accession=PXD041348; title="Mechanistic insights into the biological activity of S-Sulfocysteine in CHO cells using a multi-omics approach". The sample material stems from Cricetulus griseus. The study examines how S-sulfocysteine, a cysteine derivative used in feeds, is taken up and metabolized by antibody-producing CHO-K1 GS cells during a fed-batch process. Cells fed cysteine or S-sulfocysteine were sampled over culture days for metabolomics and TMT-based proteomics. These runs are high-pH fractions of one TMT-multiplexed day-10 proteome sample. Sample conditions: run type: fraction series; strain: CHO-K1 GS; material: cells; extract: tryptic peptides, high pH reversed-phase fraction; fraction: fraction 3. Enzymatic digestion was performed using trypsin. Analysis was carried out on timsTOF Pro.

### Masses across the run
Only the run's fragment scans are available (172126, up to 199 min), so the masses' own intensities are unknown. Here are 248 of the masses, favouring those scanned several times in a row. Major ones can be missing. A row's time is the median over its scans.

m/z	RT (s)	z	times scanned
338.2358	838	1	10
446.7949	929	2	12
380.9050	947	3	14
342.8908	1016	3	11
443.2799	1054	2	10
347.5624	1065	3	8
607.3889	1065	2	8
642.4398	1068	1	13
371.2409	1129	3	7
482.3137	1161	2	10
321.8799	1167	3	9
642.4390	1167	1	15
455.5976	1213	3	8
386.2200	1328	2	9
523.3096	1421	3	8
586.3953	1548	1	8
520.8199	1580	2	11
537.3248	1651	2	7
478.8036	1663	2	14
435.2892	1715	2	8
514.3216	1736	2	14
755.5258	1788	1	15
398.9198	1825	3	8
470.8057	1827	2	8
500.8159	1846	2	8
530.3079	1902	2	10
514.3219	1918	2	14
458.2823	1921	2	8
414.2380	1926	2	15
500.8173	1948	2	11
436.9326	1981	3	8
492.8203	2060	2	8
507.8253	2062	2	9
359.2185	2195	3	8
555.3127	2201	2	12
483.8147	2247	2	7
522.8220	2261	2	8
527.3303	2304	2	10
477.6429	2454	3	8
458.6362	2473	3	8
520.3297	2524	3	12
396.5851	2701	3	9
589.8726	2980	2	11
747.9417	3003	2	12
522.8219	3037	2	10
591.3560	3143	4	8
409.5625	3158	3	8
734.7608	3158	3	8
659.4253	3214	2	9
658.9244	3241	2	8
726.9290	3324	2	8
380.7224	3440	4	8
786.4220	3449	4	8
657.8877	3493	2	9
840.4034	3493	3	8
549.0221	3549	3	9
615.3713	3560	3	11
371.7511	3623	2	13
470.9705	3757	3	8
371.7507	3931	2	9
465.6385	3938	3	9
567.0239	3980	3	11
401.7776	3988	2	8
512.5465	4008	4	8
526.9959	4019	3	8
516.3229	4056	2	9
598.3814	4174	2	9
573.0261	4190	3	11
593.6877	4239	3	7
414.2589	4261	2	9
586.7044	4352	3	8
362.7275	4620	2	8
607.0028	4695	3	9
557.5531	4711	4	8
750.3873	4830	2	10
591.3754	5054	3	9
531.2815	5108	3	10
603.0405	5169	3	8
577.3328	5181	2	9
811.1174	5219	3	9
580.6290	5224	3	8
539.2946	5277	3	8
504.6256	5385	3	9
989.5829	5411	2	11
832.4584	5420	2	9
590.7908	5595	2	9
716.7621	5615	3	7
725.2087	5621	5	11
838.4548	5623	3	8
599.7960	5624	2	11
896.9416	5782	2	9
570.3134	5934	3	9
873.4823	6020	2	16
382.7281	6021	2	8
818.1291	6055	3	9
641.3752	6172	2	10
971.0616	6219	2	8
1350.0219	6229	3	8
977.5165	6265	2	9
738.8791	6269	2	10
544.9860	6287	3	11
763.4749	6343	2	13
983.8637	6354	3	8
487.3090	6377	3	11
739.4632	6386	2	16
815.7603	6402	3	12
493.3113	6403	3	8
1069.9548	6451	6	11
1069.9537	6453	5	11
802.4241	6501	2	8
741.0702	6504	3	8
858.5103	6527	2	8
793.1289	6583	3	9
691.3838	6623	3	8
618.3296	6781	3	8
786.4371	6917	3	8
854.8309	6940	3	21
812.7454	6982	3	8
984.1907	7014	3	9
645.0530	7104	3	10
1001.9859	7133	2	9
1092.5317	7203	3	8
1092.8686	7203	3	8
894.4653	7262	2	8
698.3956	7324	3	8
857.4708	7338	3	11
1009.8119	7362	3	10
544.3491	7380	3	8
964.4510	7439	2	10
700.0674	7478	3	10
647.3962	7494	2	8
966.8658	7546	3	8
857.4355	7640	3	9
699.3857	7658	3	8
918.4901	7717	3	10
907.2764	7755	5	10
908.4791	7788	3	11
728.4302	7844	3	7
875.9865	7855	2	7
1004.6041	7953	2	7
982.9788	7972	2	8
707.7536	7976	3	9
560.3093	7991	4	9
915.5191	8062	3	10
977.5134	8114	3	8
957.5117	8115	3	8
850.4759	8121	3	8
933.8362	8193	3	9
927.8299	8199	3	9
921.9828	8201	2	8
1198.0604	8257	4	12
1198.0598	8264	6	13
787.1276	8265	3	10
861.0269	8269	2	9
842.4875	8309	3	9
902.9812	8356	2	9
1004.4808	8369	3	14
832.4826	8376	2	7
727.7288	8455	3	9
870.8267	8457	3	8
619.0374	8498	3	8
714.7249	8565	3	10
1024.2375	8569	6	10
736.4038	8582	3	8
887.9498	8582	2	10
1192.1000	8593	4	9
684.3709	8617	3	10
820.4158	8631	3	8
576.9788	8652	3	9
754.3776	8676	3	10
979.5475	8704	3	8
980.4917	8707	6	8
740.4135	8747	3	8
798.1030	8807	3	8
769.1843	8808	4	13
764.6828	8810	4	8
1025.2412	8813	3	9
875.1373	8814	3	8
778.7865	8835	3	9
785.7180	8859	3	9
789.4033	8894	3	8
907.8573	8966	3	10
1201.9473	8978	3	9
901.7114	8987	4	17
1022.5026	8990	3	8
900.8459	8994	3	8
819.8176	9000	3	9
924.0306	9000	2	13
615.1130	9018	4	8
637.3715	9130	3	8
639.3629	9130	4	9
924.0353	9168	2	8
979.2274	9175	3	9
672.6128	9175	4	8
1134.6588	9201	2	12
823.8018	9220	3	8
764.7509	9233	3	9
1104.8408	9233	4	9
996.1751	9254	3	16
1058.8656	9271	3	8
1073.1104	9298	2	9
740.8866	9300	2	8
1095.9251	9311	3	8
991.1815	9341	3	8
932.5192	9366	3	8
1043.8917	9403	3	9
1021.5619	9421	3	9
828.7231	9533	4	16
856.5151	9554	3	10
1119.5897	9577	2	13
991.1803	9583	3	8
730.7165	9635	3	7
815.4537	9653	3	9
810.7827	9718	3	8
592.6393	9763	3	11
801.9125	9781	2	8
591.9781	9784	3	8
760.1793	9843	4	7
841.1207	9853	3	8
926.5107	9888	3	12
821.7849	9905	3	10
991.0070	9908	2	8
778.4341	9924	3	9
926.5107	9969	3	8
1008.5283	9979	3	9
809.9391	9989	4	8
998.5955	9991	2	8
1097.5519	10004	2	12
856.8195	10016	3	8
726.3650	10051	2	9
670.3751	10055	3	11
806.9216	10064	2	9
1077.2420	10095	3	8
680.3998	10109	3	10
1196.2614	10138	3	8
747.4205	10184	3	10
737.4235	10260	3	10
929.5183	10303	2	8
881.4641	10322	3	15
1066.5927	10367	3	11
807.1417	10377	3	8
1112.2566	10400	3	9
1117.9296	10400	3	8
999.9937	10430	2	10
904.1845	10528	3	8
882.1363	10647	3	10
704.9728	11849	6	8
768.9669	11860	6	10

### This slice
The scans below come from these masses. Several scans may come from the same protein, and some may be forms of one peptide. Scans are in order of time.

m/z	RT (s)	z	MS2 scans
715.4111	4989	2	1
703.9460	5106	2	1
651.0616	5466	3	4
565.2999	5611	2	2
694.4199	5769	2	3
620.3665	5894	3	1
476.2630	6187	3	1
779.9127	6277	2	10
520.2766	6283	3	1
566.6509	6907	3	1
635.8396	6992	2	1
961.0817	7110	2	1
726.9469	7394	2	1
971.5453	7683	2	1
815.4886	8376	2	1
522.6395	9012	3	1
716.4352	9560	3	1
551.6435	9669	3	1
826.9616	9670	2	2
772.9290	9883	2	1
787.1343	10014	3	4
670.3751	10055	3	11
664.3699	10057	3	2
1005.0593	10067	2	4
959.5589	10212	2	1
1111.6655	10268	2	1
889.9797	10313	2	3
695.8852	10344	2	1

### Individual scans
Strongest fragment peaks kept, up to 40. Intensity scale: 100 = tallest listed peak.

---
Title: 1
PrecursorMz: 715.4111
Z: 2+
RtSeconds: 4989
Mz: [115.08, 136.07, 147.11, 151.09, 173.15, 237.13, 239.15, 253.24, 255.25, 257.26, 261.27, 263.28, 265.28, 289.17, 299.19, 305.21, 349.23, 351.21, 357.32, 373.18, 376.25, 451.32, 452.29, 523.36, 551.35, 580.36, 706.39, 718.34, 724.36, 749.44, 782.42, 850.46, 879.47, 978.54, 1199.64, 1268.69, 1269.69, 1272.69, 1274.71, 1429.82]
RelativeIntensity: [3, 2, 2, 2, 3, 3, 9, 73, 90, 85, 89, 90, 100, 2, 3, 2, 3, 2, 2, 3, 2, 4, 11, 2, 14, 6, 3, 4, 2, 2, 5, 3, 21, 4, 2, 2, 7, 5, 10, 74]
Proposed peptides:
1. (+304.21)-FVPSDEK(+304.21) | 90%
Peak labels: 305.21 intact tag | 451.32 y1 | 452.29 b1 | 551.35 b2 | 580.36 y2 | 782.42 y4 | 850.46 b5 | 879.47 y5 | 978.54 y6 | 1429.82 parent

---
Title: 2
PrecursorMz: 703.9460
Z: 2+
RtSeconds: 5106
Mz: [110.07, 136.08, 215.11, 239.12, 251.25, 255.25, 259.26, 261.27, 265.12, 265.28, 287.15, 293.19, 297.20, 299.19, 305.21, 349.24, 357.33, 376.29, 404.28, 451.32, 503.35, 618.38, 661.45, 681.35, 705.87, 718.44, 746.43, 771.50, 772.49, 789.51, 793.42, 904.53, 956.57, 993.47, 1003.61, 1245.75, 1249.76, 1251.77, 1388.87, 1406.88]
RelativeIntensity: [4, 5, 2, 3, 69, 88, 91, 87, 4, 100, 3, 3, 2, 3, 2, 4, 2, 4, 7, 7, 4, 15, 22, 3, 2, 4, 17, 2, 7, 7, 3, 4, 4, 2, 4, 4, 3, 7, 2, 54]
Proposed peptides:
1. (+304.21)-VVDQPLK(+304.21) | 99%
Peak labels: 305.21 intact tag | 376.29 a1 | 404.28 b1 | 451.32 y1 | 503.35 b2 | 618.38 b3 | 661.45 y3 | 718.44 a4 | 746.43 b4 | 771.50 y4-H2O | 772.49 y4-NH3 | 789.51 y4 | 904.53 y5 | 956.57 b6 | 1003.61 y6 | 1406.88 parent

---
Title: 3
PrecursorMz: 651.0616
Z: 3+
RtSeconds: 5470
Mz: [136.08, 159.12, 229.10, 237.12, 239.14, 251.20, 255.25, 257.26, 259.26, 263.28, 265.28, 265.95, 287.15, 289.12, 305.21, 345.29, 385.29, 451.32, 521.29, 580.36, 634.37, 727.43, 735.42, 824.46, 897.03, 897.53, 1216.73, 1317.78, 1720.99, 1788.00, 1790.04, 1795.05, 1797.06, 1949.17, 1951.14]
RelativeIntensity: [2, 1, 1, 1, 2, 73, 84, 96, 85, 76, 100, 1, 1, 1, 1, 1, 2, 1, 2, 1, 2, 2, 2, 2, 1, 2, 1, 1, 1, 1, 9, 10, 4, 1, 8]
Proposed peptides:
1. (+304.21)-SELTGK(+304.21)FEK(+304.21) | 90%
Peak labels: 305.21 intact tag | 451.32 y1 | 521.29 b2 | 580.36 y2 | 634.37 b3 | 727.43 y3 | 735.42 b4

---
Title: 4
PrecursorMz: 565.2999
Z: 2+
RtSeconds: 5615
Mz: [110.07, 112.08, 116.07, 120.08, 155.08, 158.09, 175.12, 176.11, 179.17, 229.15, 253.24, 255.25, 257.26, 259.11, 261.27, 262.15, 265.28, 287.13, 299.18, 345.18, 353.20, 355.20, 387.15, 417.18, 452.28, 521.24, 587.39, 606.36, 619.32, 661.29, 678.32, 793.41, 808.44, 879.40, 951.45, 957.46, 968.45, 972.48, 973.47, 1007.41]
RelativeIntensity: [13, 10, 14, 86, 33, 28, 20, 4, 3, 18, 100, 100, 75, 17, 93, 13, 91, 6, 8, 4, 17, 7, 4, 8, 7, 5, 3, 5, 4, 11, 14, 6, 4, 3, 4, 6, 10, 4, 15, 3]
Proposed peptides:
1. (+304.21)-FPGFDSR | 55%
Peak labels: 120.08 Imm-F | 158.09 y1-NH3 | 175.12 y1 | 262.15 y2 | 417.18 int PGFD | 452.28 b1 | 606.36 b3 | 661.29 y6-NH3 | 678.32 y6

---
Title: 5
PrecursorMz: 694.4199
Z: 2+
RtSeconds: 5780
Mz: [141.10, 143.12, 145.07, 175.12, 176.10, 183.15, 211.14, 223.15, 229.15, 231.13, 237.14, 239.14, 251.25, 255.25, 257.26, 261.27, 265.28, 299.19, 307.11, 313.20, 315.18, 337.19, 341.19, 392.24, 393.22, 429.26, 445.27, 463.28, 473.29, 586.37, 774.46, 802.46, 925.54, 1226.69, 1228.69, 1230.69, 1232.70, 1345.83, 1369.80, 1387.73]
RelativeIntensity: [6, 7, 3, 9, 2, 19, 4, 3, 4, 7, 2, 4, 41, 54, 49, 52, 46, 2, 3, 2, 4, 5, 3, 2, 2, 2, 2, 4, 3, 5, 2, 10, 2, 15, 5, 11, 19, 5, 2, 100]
Proposed peptides:
1. (+304.21)-SAPLEIGLQR | 90%
Peak labels: 175.12 y1 | 392.24 b1 | 445.27 b2-H2O | 463.28 b2 | 473.29 y4 | 586.37 y5 | 774.46 a5 | 802.46 b5 | 925.54 y8

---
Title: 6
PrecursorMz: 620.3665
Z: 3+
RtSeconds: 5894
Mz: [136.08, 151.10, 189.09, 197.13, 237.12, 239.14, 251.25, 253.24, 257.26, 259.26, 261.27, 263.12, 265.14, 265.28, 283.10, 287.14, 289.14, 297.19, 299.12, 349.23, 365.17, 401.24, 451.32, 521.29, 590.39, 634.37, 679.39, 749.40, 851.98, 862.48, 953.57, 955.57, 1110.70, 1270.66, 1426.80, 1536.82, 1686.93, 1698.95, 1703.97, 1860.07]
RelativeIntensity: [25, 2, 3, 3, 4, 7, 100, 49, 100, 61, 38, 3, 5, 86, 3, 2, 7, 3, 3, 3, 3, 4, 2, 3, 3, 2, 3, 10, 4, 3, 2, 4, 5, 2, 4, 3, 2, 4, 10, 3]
Proposed peptides:
1. (+304.21)-SEIDLYNIRK(+304.21) | 90%
Peak labels: 136.08 Imm-Y | 451.32 y1 | 521.29 b2 | 590.39 y2-NH3 | 634.37 b3 | 749.40 b4 | 862.48 b5

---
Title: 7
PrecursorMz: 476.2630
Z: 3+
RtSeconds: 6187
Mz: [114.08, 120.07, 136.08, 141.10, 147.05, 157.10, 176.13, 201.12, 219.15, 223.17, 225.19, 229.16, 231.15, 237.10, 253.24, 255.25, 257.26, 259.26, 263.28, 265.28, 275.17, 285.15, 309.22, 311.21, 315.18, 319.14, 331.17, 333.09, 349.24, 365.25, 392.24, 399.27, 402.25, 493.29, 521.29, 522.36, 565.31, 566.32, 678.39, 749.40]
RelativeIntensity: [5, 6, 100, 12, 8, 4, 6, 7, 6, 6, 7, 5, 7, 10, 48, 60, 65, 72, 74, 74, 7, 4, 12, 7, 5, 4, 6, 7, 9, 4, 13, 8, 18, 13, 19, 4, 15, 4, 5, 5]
Proposed peptides:
1. (+304.21)-SEIDLYNIR | 90%
Peak labels: 136.08 Imm-Y | 392.24 b1 | 493.29 a2 | 521.29 b2 | 565.31 y4 | 678.39 y5 | 749.40 b4

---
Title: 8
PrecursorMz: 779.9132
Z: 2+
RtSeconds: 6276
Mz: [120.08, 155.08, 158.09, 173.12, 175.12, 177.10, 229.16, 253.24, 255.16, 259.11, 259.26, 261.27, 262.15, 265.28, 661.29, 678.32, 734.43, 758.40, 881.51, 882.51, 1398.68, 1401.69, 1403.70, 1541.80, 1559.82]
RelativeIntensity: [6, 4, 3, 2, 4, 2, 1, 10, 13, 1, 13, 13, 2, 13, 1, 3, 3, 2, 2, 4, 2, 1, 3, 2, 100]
Proposed peptides:
1. (+304.21)-GTVTAFPGFDSR | 90%
Peak labels: 120.08 Imm-F | 158.09 y1-NH3 | 175.12 y1 | 262.15 y2 | 661.29 y6-NH3 | 678.32 y6 | 734.43 b5 | 881.51 b6

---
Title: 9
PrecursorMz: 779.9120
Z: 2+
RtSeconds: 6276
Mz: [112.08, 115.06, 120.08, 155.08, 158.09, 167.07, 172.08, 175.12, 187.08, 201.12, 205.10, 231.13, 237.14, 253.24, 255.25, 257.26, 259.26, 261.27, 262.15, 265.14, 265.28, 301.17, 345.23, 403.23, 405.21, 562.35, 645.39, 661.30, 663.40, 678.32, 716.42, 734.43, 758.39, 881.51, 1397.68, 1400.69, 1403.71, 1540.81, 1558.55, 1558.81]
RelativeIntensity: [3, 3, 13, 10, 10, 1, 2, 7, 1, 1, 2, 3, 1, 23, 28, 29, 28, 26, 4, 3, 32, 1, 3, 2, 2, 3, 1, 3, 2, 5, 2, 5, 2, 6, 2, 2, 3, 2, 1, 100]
The same precursor as scan 8 and at about the same time. Recurring here: scan 8's b5, b6, y1, y2 and y6.
Proposed peptides:
1. (+304.21)-GTVTAFPGFDSR | 99%
Peak labels: 120.08 Imm-F | 158.09 y1-NH3 | 175.12 y1 | 262.15 y2 | 562.35 b3 | 645.39 b4-H2O | 661.30 y6-NH3 | 663.40 b4 | 678.32 y6 | 716.42 b5-H2O | 734.43 b5 | 881.51 b6 | 1558.81 parent

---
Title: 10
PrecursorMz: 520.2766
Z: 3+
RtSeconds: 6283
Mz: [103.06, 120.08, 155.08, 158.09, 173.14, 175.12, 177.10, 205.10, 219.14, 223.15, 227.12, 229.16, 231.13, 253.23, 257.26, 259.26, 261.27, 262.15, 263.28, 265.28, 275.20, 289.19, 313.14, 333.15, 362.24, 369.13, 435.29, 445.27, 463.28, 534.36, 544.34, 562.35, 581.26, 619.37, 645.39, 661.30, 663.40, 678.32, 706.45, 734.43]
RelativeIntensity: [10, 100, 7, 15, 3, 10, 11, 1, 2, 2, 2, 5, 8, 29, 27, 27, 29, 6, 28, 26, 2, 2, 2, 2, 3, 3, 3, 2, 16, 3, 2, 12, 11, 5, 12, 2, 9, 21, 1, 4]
The same neutral mass as scan 9, in a different charge state and at about the same time. The peaks in common include that scan's b3, b4, b5, y1, y2 and y6.
Proposed peptides:
1. (+304.21)-GTVTAFPGFDSR | 99%
Peak labels: 120.08 Imm-F | 158.09 y1-NH3 | 175.12 y1 | 262.15 y2 | 362.24 b1 | 435.29 a2 | 445.27 b2-H2O | 463.28 b2 | 534.36 a3 | 544.34 b3-H2O | 562.35 b3 | 581.26 y5 | 645.39 b4-H2O | 661.30 y6-NH3 | 663.40 b4 | 678.32 y6 | 734.43 b5

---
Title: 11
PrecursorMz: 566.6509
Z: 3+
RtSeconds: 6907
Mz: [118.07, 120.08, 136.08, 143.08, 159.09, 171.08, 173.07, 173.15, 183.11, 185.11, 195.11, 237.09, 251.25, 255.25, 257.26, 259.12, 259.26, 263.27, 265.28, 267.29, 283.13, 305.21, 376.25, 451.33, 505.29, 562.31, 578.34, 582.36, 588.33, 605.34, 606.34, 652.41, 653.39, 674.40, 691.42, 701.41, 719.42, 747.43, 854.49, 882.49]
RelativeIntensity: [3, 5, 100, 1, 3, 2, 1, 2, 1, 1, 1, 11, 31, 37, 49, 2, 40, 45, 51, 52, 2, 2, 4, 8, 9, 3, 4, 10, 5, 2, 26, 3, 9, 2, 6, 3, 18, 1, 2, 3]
Proposed peptides:
1. (+304.21)-AETLYYAMK(+304.21) | 99%
Peak labels: 136.08 Imm-Y | 305.21 intact tag | 376.25 b1 | 505.29 b2 | 578.34 a3 | 582.36 y2 | 588.33 b3-H2O | 606.34 b3 | 653.39 y3 | 691.42 a4 | 701.41 b4-H2O | 719.42 b4 | 854.49 a5 | 882.49 b5

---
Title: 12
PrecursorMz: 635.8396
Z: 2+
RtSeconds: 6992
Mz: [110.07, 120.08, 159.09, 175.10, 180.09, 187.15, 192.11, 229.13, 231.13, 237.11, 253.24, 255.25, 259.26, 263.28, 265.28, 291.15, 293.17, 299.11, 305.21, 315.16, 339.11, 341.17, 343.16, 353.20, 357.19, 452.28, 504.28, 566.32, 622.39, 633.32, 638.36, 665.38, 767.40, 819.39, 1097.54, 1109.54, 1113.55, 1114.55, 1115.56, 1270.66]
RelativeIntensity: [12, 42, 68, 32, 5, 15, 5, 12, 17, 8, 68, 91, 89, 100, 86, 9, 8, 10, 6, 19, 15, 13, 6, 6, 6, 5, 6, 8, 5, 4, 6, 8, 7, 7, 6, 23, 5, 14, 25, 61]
Proposed peptides:
1. (+304.21)-FWETLDR | 95%
Peak labels: 120.08 Imm-F | 159.09 Imm-W | 305.21 intact tag | 452.28 b1 | 504.28 y4 | 633.32 y5 | 638.36 b2 | 767.40 b3 | 819.39 y6 | 1270.66 parent

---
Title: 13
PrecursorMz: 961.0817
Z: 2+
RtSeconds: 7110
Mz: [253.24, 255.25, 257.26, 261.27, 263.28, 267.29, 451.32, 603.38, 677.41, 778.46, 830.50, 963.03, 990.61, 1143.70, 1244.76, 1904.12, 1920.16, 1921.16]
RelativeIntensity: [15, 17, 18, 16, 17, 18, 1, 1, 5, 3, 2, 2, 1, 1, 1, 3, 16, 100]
Proposed peptides:
1. (+304.21)-GAAVNLTLVTPEK(+304.21) | 90%
Peak labels: 451.32 y1 | 603.38 b4 | 677.41 y3 | 778.46 y4 | 830.50 b6 | 990.61 y6 | 1143.70 b9 | 1244.76 b10 | 1921.16 parent

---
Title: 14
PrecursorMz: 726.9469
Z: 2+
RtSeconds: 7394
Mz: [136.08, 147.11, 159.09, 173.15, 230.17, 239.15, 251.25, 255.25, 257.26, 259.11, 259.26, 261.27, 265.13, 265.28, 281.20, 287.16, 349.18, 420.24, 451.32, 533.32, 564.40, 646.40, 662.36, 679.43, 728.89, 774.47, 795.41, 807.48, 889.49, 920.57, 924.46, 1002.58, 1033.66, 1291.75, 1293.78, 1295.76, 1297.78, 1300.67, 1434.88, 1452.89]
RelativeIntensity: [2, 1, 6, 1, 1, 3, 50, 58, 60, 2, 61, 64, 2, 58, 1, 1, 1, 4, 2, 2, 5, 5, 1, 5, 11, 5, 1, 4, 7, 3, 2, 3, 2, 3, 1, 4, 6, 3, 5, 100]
Proposed peptides:
1. (+304.21)-DLLQDLK(+304.21) | 85%
Peak labels: 420.24 b1 | 451.32 y1 | 533.32 b2 | 564.40 y2 | 646.40 b3 | 679.43 y3 | 774.47 b4 | 807.48 y4 | 889.49 b5 | 920.57 y5 | 1002.58 b6 | 1033.66 y6 | 1452.89 parent

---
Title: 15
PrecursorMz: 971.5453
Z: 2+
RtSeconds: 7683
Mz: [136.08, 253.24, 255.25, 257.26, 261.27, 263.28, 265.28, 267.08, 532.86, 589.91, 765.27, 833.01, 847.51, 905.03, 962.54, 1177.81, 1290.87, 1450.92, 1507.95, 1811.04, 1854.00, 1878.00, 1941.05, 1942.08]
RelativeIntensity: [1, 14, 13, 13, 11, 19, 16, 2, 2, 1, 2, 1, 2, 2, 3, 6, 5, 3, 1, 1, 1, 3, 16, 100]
Proposed peptides:
1. (+304.21)-K(+304.21)TLLLLC(+57.02)GGEDD | 90%
Peak labels: 765.27 y7 | 847.51 b10(2+) | 905.03 b11(2+) | 962.54 parent-H2O(2+) | 1177.81 b5 | 1450.92 b7 | 1507.95 b8 | 1942.08 parent

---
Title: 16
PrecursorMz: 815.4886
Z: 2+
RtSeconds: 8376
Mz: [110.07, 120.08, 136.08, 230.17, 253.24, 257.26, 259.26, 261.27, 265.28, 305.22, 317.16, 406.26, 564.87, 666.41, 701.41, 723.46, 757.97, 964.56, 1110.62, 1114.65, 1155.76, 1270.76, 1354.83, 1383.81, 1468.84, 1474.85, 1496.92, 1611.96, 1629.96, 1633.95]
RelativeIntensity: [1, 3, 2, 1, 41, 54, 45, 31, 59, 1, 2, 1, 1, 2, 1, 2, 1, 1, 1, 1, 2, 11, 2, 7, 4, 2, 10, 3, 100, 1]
Proposed peptides:
1. (+304.21)-TLFGK(+304.21)DLLD | 80%
Peak labels: 120.08 Imm-F | 305.22 intact tag | 406.26 b1 | 666.41 b3 | 964.56 y6 | 1155.76 b5 | 1270.76 b6 | 1496.92 b8 | 1629.96 parent

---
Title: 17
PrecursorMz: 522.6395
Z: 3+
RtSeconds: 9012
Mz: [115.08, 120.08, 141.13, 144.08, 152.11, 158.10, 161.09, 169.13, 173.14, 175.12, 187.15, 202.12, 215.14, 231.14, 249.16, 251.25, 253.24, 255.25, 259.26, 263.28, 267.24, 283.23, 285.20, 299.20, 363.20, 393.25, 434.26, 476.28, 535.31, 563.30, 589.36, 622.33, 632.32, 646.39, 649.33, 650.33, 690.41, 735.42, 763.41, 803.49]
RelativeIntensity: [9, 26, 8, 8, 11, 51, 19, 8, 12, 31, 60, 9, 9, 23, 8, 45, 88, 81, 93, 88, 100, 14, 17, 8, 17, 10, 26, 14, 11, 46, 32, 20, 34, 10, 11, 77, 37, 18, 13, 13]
Proposed peptides:
1. (+304.21)-EESILTLLTSR | 99%
Peak labels: 158.10 y1-NH3 | 175.12 y1 | 363.20 y3 | 393.25 y7-H2O(2+) | 434.26 b1 | 476.28 y4 | 535.31 a2 | 563.30 b2 | 589.36 y5 | 622.33 a3 | 632.32 b3-H2O | 650.33 b3 | 690.41 y6 | 735.42 a4 | 763.41 b4 | 803.49 y7

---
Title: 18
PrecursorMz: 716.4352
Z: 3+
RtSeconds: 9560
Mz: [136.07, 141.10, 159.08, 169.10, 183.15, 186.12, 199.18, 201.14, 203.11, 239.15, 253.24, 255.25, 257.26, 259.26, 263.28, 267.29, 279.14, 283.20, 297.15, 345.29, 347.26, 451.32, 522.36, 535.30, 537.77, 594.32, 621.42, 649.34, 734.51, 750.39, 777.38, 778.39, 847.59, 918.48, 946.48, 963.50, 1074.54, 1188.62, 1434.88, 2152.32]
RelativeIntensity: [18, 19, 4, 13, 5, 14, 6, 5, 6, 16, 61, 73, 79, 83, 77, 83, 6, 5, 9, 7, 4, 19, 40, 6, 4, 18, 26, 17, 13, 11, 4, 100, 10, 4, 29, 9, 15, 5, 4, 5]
Proposed peptides:
1. (+304.21)-TENEPAQLLLLVAK(+304.21) | 99%
Peak labels: 451.32 y1 | 522.36 y2 | 535.30 b2 | 621.42 y3 | 649.34 b3 | 734.51 y4 | 750.39 a4 | 778.39 b4 | 847.59 y5 | 918.48 a6 | 946.48 b6 | 1074.54 b7

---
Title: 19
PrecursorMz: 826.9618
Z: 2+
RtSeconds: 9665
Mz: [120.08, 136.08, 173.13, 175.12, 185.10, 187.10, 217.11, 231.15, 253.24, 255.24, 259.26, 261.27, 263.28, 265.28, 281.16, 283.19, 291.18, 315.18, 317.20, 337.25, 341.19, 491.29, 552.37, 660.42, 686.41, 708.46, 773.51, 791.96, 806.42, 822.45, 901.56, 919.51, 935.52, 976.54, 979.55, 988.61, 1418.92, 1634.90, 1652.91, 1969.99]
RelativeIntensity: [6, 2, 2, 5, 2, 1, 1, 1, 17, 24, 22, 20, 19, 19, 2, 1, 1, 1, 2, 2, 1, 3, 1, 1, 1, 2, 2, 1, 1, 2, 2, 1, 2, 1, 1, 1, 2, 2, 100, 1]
Proposed peptides:
1. (+304.21)-ASVDELFAEIVR | 90%
Peak labels: 120.08 Imm-F | 175.12 y1 | 806.42 b5 | 919.51 b6 | 976.54 y8 | 1652.91 parent

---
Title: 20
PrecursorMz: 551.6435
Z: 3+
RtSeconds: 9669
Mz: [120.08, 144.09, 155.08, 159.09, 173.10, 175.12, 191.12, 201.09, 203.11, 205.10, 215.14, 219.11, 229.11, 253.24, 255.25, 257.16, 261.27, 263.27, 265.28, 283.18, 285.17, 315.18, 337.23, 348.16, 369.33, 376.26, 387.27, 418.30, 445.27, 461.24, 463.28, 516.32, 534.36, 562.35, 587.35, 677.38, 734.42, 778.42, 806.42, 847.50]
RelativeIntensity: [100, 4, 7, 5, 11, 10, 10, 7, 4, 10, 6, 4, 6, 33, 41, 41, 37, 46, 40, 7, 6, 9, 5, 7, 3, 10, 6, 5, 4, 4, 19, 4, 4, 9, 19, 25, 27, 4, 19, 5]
Proposed peptides:
1. (+304.21)-ASVDELFAEIVR | 99%
Peak labels: 120.08 Imm-F | 175.12 y1 | 201.09 int AE | 219.11 int FA | 257.16 y2-NH3 | 376.26 b1 | 387.27 y3 | 445.27 b2-H2O | 463.28 b2 | 516.32 y4 | 534.36 a3 | 562.35 b3 | 587.35 y5 | 677.38 b4 | 734.42 y6 | 778.42 a5 | 806.42 b5 | 847.50 y7

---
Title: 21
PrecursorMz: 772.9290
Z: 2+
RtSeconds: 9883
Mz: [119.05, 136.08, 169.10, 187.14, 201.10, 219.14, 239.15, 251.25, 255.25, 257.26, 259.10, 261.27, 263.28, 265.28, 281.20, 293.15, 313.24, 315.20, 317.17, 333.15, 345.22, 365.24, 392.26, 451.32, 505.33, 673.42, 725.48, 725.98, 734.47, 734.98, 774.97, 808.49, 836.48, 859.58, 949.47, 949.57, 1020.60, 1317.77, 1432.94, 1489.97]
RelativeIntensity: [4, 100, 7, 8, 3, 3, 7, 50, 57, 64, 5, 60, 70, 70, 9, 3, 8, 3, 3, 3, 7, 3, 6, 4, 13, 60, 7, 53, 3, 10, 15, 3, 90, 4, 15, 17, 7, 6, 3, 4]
Proposed peptides:
1. (+304.21)-SIPAYLAETLY | 98%
Peak labels: 136.08 Imm-Y | 505.33 b2 | 673.42 b4 | 808.49 a5 | 836.48 b5 | 949.57 b6 | 1020.60 b7

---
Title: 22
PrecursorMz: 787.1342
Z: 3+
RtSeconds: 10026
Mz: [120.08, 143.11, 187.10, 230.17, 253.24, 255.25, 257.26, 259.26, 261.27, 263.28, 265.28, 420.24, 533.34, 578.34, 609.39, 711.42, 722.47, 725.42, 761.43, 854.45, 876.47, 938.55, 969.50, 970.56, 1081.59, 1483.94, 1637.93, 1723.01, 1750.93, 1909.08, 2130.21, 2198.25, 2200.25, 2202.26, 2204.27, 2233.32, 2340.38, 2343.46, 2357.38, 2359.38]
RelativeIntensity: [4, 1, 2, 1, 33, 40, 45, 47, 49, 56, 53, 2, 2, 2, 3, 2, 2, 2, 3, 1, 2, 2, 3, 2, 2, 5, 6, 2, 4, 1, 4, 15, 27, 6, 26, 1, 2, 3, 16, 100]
Proposed peptides:
1. (+304.21)-DLLDDLK(+304.21)SELTGK(+304.21) | 90%
Peak labels: 420.24 b1 | 533.34 b2 | 609.39 y3 | 711.42 b7(2+) | 722.47 y4 | 761.43 b4 | 876.47 b5 | 938.55 y6 | 1483.94 y8 | 1637.93 b9 | 1909.08 b12 | 2359.38 parent

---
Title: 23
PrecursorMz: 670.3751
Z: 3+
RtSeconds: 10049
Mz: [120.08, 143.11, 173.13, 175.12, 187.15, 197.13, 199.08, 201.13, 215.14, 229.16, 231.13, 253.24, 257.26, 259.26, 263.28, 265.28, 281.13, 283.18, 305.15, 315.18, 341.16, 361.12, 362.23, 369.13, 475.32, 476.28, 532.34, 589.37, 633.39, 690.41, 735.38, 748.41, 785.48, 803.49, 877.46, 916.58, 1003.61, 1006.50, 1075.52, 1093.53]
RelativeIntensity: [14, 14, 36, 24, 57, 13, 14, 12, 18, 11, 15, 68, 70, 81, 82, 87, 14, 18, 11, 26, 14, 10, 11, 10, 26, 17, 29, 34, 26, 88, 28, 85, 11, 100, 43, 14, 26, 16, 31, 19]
Against scan 17, this peptide measures about 443.21 Da heavier. The peaks in common include scan 17's y1, y4, y5, y6 and y7. Shifted by that mass: that scan's b1 to 877.46 (b6 here), b2 to 1006.50 (b7 here), b3 to 1093.53 (b8 here).
Proposed peptides:
1. (+304.21)-GLGTDEESILTLLTSR | 99%
Peak labels: 175.12 y1 | 187.15 int LT-CO | 197.13 int LT-H2O | 215.14 int LT | 362.23 b1 | 475.32 b2 | 476.28 y4 | 532.34 b3 | 589.37 y5 | 633.39 b4 | 690.41 y6 | 748.41 b5 | 785.48 y7-H2O | 803.49 y7 | 877.46 b6 | 916.58 y8 | 1003.61 y9 | 1006.50 b7 | 1075.52 b8-H2O | 1093.53 b8

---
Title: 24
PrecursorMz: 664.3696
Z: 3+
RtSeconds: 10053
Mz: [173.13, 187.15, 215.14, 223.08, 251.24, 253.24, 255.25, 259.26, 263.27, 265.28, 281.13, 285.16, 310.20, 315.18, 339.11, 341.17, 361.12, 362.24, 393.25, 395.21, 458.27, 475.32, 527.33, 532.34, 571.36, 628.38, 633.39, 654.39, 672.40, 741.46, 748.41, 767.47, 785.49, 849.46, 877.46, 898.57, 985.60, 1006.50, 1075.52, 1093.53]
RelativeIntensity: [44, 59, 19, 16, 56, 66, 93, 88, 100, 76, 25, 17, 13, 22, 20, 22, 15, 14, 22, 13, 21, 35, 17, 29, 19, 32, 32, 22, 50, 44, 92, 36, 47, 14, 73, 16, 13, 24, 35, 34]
Relative to scan 23, the neutral mass is about 18.02 Da lighter. Shared peaks include that scan's b1, b2, b3, b4, b5, b6, b7 and b8. Shifted by that mass: that scan's y4 to 458.27, y5 to 571.36, y6 to 672.40, y7 to 785.49, y8 to 898.57.
Proposed peptides:
1. (+304.21)-GLGTDEESILTLLT(-18.01)SR | 50%
2. (+304.21)-GLGTDEESILTLLTS(-18.01)R | 35%
Peak labels for the first candidate: 187.15 int LT-CO | 215.14 int LT | 362.24 b1 | 458.27 y4 | 475.32 b2 | 532.34 b3 | 571.36 y5 | 633.39 b4 | 654.39 y6-H2O | 672.40 y6 | 748.41 b5 | 767.47 y7-H2O | 785.49 y7 | 849.46 a6 | 877.46 b6 | 898.57 y8 | 985.60 y9 | 1006.50 b7 | 1075.52 b8-H2O | 1093.53 b8

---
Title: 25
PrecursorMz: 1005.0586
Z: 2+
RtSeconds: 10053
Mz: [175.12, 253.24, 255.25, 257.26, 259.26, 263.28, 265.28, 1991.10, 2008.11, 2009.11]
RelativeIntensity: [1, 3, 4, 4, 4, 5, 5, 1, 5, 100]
Proposed peptides:
1. (+304.21)-GLGTDEESILTLLTSR | 60%
Peak labels: 175.12 y1 | 2009.11 parent

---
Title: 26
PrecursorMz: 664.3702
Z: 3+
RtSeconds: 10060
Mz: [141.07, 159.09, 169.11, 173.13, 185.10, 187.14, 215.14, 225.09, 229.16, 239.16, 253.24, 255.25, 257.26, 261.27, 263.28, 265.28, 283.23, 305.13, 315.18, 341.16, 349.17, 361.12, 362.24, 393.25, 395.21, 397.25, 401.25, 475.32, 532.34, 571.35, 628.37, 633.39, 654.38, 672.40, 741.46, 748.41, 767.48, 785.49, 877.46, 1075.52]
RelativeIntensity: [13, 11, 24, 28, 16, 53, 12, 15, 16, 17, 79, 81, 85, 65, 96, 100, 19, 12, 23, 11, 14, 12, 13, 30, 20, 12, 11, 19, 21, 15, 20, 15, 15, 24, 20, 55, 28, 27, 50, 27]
Compared with scan 23, this peptide measures about 18.01 Da lighter. The peaks in common include scan 23's b1, b2, b3, b4, b5 and b6. Shifted by that mass: scan 23's y5 to 571.35, y6 to 672.40, y7 to 785.49.
Proposed peptides:
1. (+304.21)-GLGTDEESILTLLT(-18.01)SR | 50%
2. (+304.21)-GLGTDEESILTLLTS(-18.01)R | 35%
Peak labels for the first candidate: 362.24 b1 | 393.25 y7(2+) | 475.32 b2 | 532.34 b3 | 571.35 y5 | 633.39 b4 | 654.38 y6-H2O | 672.40 y6 | 748.41 b5 | 767.48 y7-H2O | 785.49 y7 | 877.46 b6 | 1075.52 b8-H2O

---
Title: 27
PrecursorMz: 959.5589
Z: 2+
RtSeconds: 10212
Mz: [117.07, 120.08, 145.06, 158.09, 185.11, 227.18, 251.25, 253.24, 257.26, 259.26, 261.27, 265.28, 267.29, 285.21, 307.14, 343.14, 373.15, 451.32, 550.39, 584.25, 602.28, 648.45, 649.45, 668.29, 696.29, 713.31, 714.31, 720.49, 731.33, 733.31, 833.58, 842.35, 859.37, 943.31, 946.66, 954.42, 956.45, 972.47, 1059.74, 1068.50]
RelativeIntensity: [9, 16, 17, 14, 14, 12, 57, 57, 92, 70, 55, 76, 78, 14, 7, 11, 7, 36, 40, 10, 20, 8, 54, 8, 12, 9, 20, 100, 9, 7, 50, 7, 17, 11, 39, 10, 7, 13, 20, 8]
Proposed peptides:
1. ETSGNLEQLLLAVVK(+304.21) | 99%
Peak labels: 451.32 y1 | 550.39 y2 | 602.28 b6 | 649.45 y3 | 713.31 b7-H2O | 720.49 y4 | 731.33 b7 | 833.58 y5 | 842.35 b8-NH3 | 859.37 b8 | 946.66 y6 | 972.47 b9 | 1059.74 y7 | 1068.50 b10-NH3

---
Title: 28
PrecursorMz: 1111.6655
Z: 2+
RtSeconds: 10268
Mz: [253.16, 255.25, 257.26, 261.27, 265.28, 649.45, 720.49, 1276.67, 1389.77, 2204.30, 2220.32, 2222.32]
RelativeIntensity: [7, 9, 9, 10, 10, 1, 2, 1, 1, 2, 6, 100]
Relative to scan 27, this peptide measures about 304.21 Da heavier. The peaks in common include that scan's y3 and y4. Shifted by that mass: scan 27's b9 to 1276.67.
Proposed peptides:
1. (+304.21)-ETSGNLEQLLLAVVK(+304.21) | 90%
Peak labels: 649.45 y3 | 720.49 y4 | 1276.67 b9 | 1389.77 b10 | 2222.32 parent

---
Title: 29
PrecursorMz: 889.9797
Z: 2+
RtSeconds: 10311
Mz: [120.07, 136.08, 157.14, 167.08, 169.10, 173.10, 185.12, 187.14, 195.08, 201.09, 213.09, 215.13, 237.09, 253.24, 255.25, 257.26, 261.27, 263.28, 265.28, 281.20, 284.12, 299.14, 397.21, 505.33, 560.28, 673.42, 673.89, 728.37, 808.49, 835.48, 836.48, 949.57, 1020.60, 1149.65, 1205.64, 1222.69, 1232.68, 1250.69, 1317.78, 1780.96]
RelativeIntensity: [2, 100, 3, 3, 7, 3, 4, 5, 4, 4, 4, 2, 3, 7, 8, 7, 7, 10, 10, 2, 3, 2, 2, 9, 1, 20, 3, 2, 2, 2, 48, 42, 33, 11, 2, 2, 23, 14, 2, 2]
Against scan 21, this peptide measures about 234.10 Da heavier. The peaks in common include scan 21's b2, b4, b5, b6 and b7.
Proposed peptides:
1. (+304.21)-SIPAYLAETLYYA | 99%
Peak labels: 136.08 Imm-Y | 169.10 int PA | 505.33 b2 | 673.42 b4 | 808.49 a5 | 836.48 b5 | 949.57 b6 | 1020.60 b7 | 1149.65 b8 | 1222.69 a9 | 1232.68 b9-H2O | 1250.69 b9

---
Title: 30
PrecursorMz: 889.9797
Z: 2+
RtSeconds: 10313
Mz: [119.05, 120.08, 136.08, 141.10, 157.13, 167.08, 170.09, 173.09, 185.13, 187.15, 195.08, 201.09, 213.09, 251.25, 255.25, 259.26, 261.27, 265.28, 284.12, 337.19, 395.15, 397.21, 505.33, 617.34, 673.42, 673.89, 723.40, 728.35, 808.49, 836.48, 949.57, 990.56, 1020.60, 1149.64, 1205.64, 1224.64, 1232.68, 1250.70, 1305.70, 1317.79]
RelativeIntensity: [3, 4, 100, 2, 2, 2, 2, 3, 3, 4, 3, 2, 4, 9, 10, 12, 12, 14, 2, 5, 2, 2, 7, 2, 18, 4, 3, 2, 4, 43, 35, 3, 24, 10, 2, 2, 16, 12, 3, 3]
Same precursor as scan 29 and at about the same time. Recurring here: scan 29's b2, b4, b5, b6, b7, b8 and b9.
Proposed peptides:
1. (+304.21)-SIPAYLAETLYYA | 99%
Peak labels: 136.08 Imm-Y | 201.09 int AE | 505.33 b2 | 673.42 b4 | 808.49 a5 | 836.48 b5 | 949.57 b6 | 1020.60 b7 | 1149.64 b8 | 1232.68 b9-H2O | 1250.70 b9

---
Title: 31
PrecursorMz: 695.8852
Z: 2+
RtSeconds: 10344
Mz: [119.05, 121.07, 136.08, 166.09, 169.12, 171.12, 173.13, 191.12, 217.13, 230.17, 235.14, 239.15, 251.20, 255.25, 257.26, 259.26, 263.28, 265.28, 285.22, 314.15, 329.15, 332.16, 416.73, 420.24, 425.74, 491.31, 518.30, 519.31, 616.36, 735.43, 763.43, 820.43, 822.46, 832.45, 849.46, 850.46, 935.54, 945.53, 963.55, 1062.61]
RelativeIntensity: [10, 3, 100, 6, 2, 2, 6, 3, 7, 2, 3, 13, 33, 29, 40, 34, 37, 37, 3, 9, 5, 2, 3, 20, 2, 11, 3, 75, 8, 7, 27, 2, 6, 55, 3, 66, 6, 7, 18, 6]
Proposed peptides:
1. (+304.21)-DVPFSIVYF | 99%
Peak labels: 136.08 Imm-Y | 166.09 y1 | 314.15 int PFS-H2O | 329.15 y2 | 332.16 int PFS | 420.24 b1 | 491.31 a2 | 519.31 b2 | 616.36 b3 | 735.43 a4 | 763.43 b4 | 822.46 a5 | 832.45 b5-H2O | 850.46 b5 | 935.54 a6 | 945.53 b6-H2O | 963.55 b6 | 1062.61 b7

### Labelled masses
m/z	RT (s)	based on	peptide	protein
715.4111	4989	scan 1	(+304.21)-FVPSDEK(+304.21)	Cdc73
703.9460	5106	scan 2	(+304.21)-VVDQPLK(+304.21)	Cdc73
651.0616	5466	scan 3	(+304.21)-SELTGK(+304.21)FEK(+304.21)	Annexin (A0A061IML2)
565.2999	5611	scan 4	(+304.21)-FPGFDSR (uncertain)	Annexin (A0A061IML2), if the peptide is right
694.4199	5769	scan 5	(+304.21)-SAPLEIGLQR	Cdc73
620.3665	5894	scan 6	(+304.21)-SEIDLYNIRK(+304.21)	Annexin (A0A061IML2)
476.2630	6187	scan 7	(+304.21)-SEIDLYNIR	Annexin (A0A061IML2)
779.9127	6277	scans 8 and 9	(+304.21)-GTVTAFPGFDSR	Annexin (A0A061IML2)
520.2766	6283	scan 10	(+304.21)-GTVTAFPGFDSR	Annexin (A0A061IML2)
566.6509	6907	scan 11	(+304.21)-AETLYYAMK(+304.21)	Annexin (A0A061IML2)
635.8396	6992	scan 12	(+304.21)-FWETLDR	Cdc73
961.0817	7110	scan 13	(+304.21)-GAAVNLTLVTPEK(+304.21)	Slc25a22
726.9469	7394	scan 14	(+304.21)-DLLQDLK(+304.21)	Cdc73
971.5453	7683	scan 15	(+304.21)-K(+304.21)TLLLLC(+57.02)GGEDD	Annexin (A0A061IML2)
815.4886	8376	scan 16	(+304.21)-TLFGK(+304.21)DLLD (uncertain)	Annexin (A0A061IML2), if the peptide is right
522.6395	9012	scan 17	(+304.21)-EESILTLLTSR	Annexin (A0A061IML2)
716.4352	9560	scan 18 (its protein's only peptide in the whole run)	(+304.21)-TENEPAQLLLLVAK(+304.21)	Cep250 (rests on one peptide)
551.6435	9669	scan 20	(+304.21)-ASVDELFAEIVR	Rap2b
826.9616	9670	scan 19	(+304.21)-ASVDELFAEIVR	Rap2b
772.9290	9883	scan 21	(+304.21)-SIPAYLAETLY	Annexin (A0A061IML2)
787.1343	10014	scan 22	(+304.21)-DLLDDLK(+304.21)SELTGK(+304.21)	Annexin (A0A061IML2)
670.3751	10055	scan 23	(+304.21)-GLGTDEESILTLLTSR	Annexin (A0A061IML2)
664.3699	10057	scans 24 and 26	(+304.21)-GLGTDEESILTLLT(-18.01)SR (site uncertain)	Annexin (A0A061IML2)
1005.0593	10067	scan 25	(+304.21)-GLGTDEESILTLLTSR (uncertain)	Annexin (A0A061IML2), if the peptide is right
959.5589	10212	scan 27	ETSGNLEQLLLAVVK(+304.21)	Annexin (A0A061IML2)
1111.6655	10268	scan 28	(+304.21)-ETSGNLEQLLLAVVK(+304.21)	Annexin (A0A061IML2)
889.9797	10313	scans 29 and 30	(+304.21)-SIPAYLAETLYYA	Annexin (A0A061IML2)
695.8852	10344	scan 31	(+304.21)-DVPFSIVYF	Slc25a22

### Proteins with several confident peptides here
- Scans 1, 2, 5, 12 and 14: 5 peptides of Parafibromin (Cdc73, A0A8C2N0A2). These scans cover residues 111-120, 379-392, 427-433 and 514-520 of its 531 residues.
- Scans 3, 6, 7, 8, 9, 10, 11, 15, 17, 21, 22, 23, 24, 26, 27, 28, 29 and 30: 12 peptides of Annexin (H671_1g1311, A0A061IML2). These scans cover residues 151-162, 174-189, 208-223, 372-386, 390-404, 421-430 and 454-465 of its 465 residues. Scans 4, 16 and 25 may belong here too.
- Scans 13 and 31: 2 peptides of Mitochondrial glutamate carrier 1 (Slc25a22, G3I3H0). These scans cover residues 68-80 and 197-205 of its 323 residues.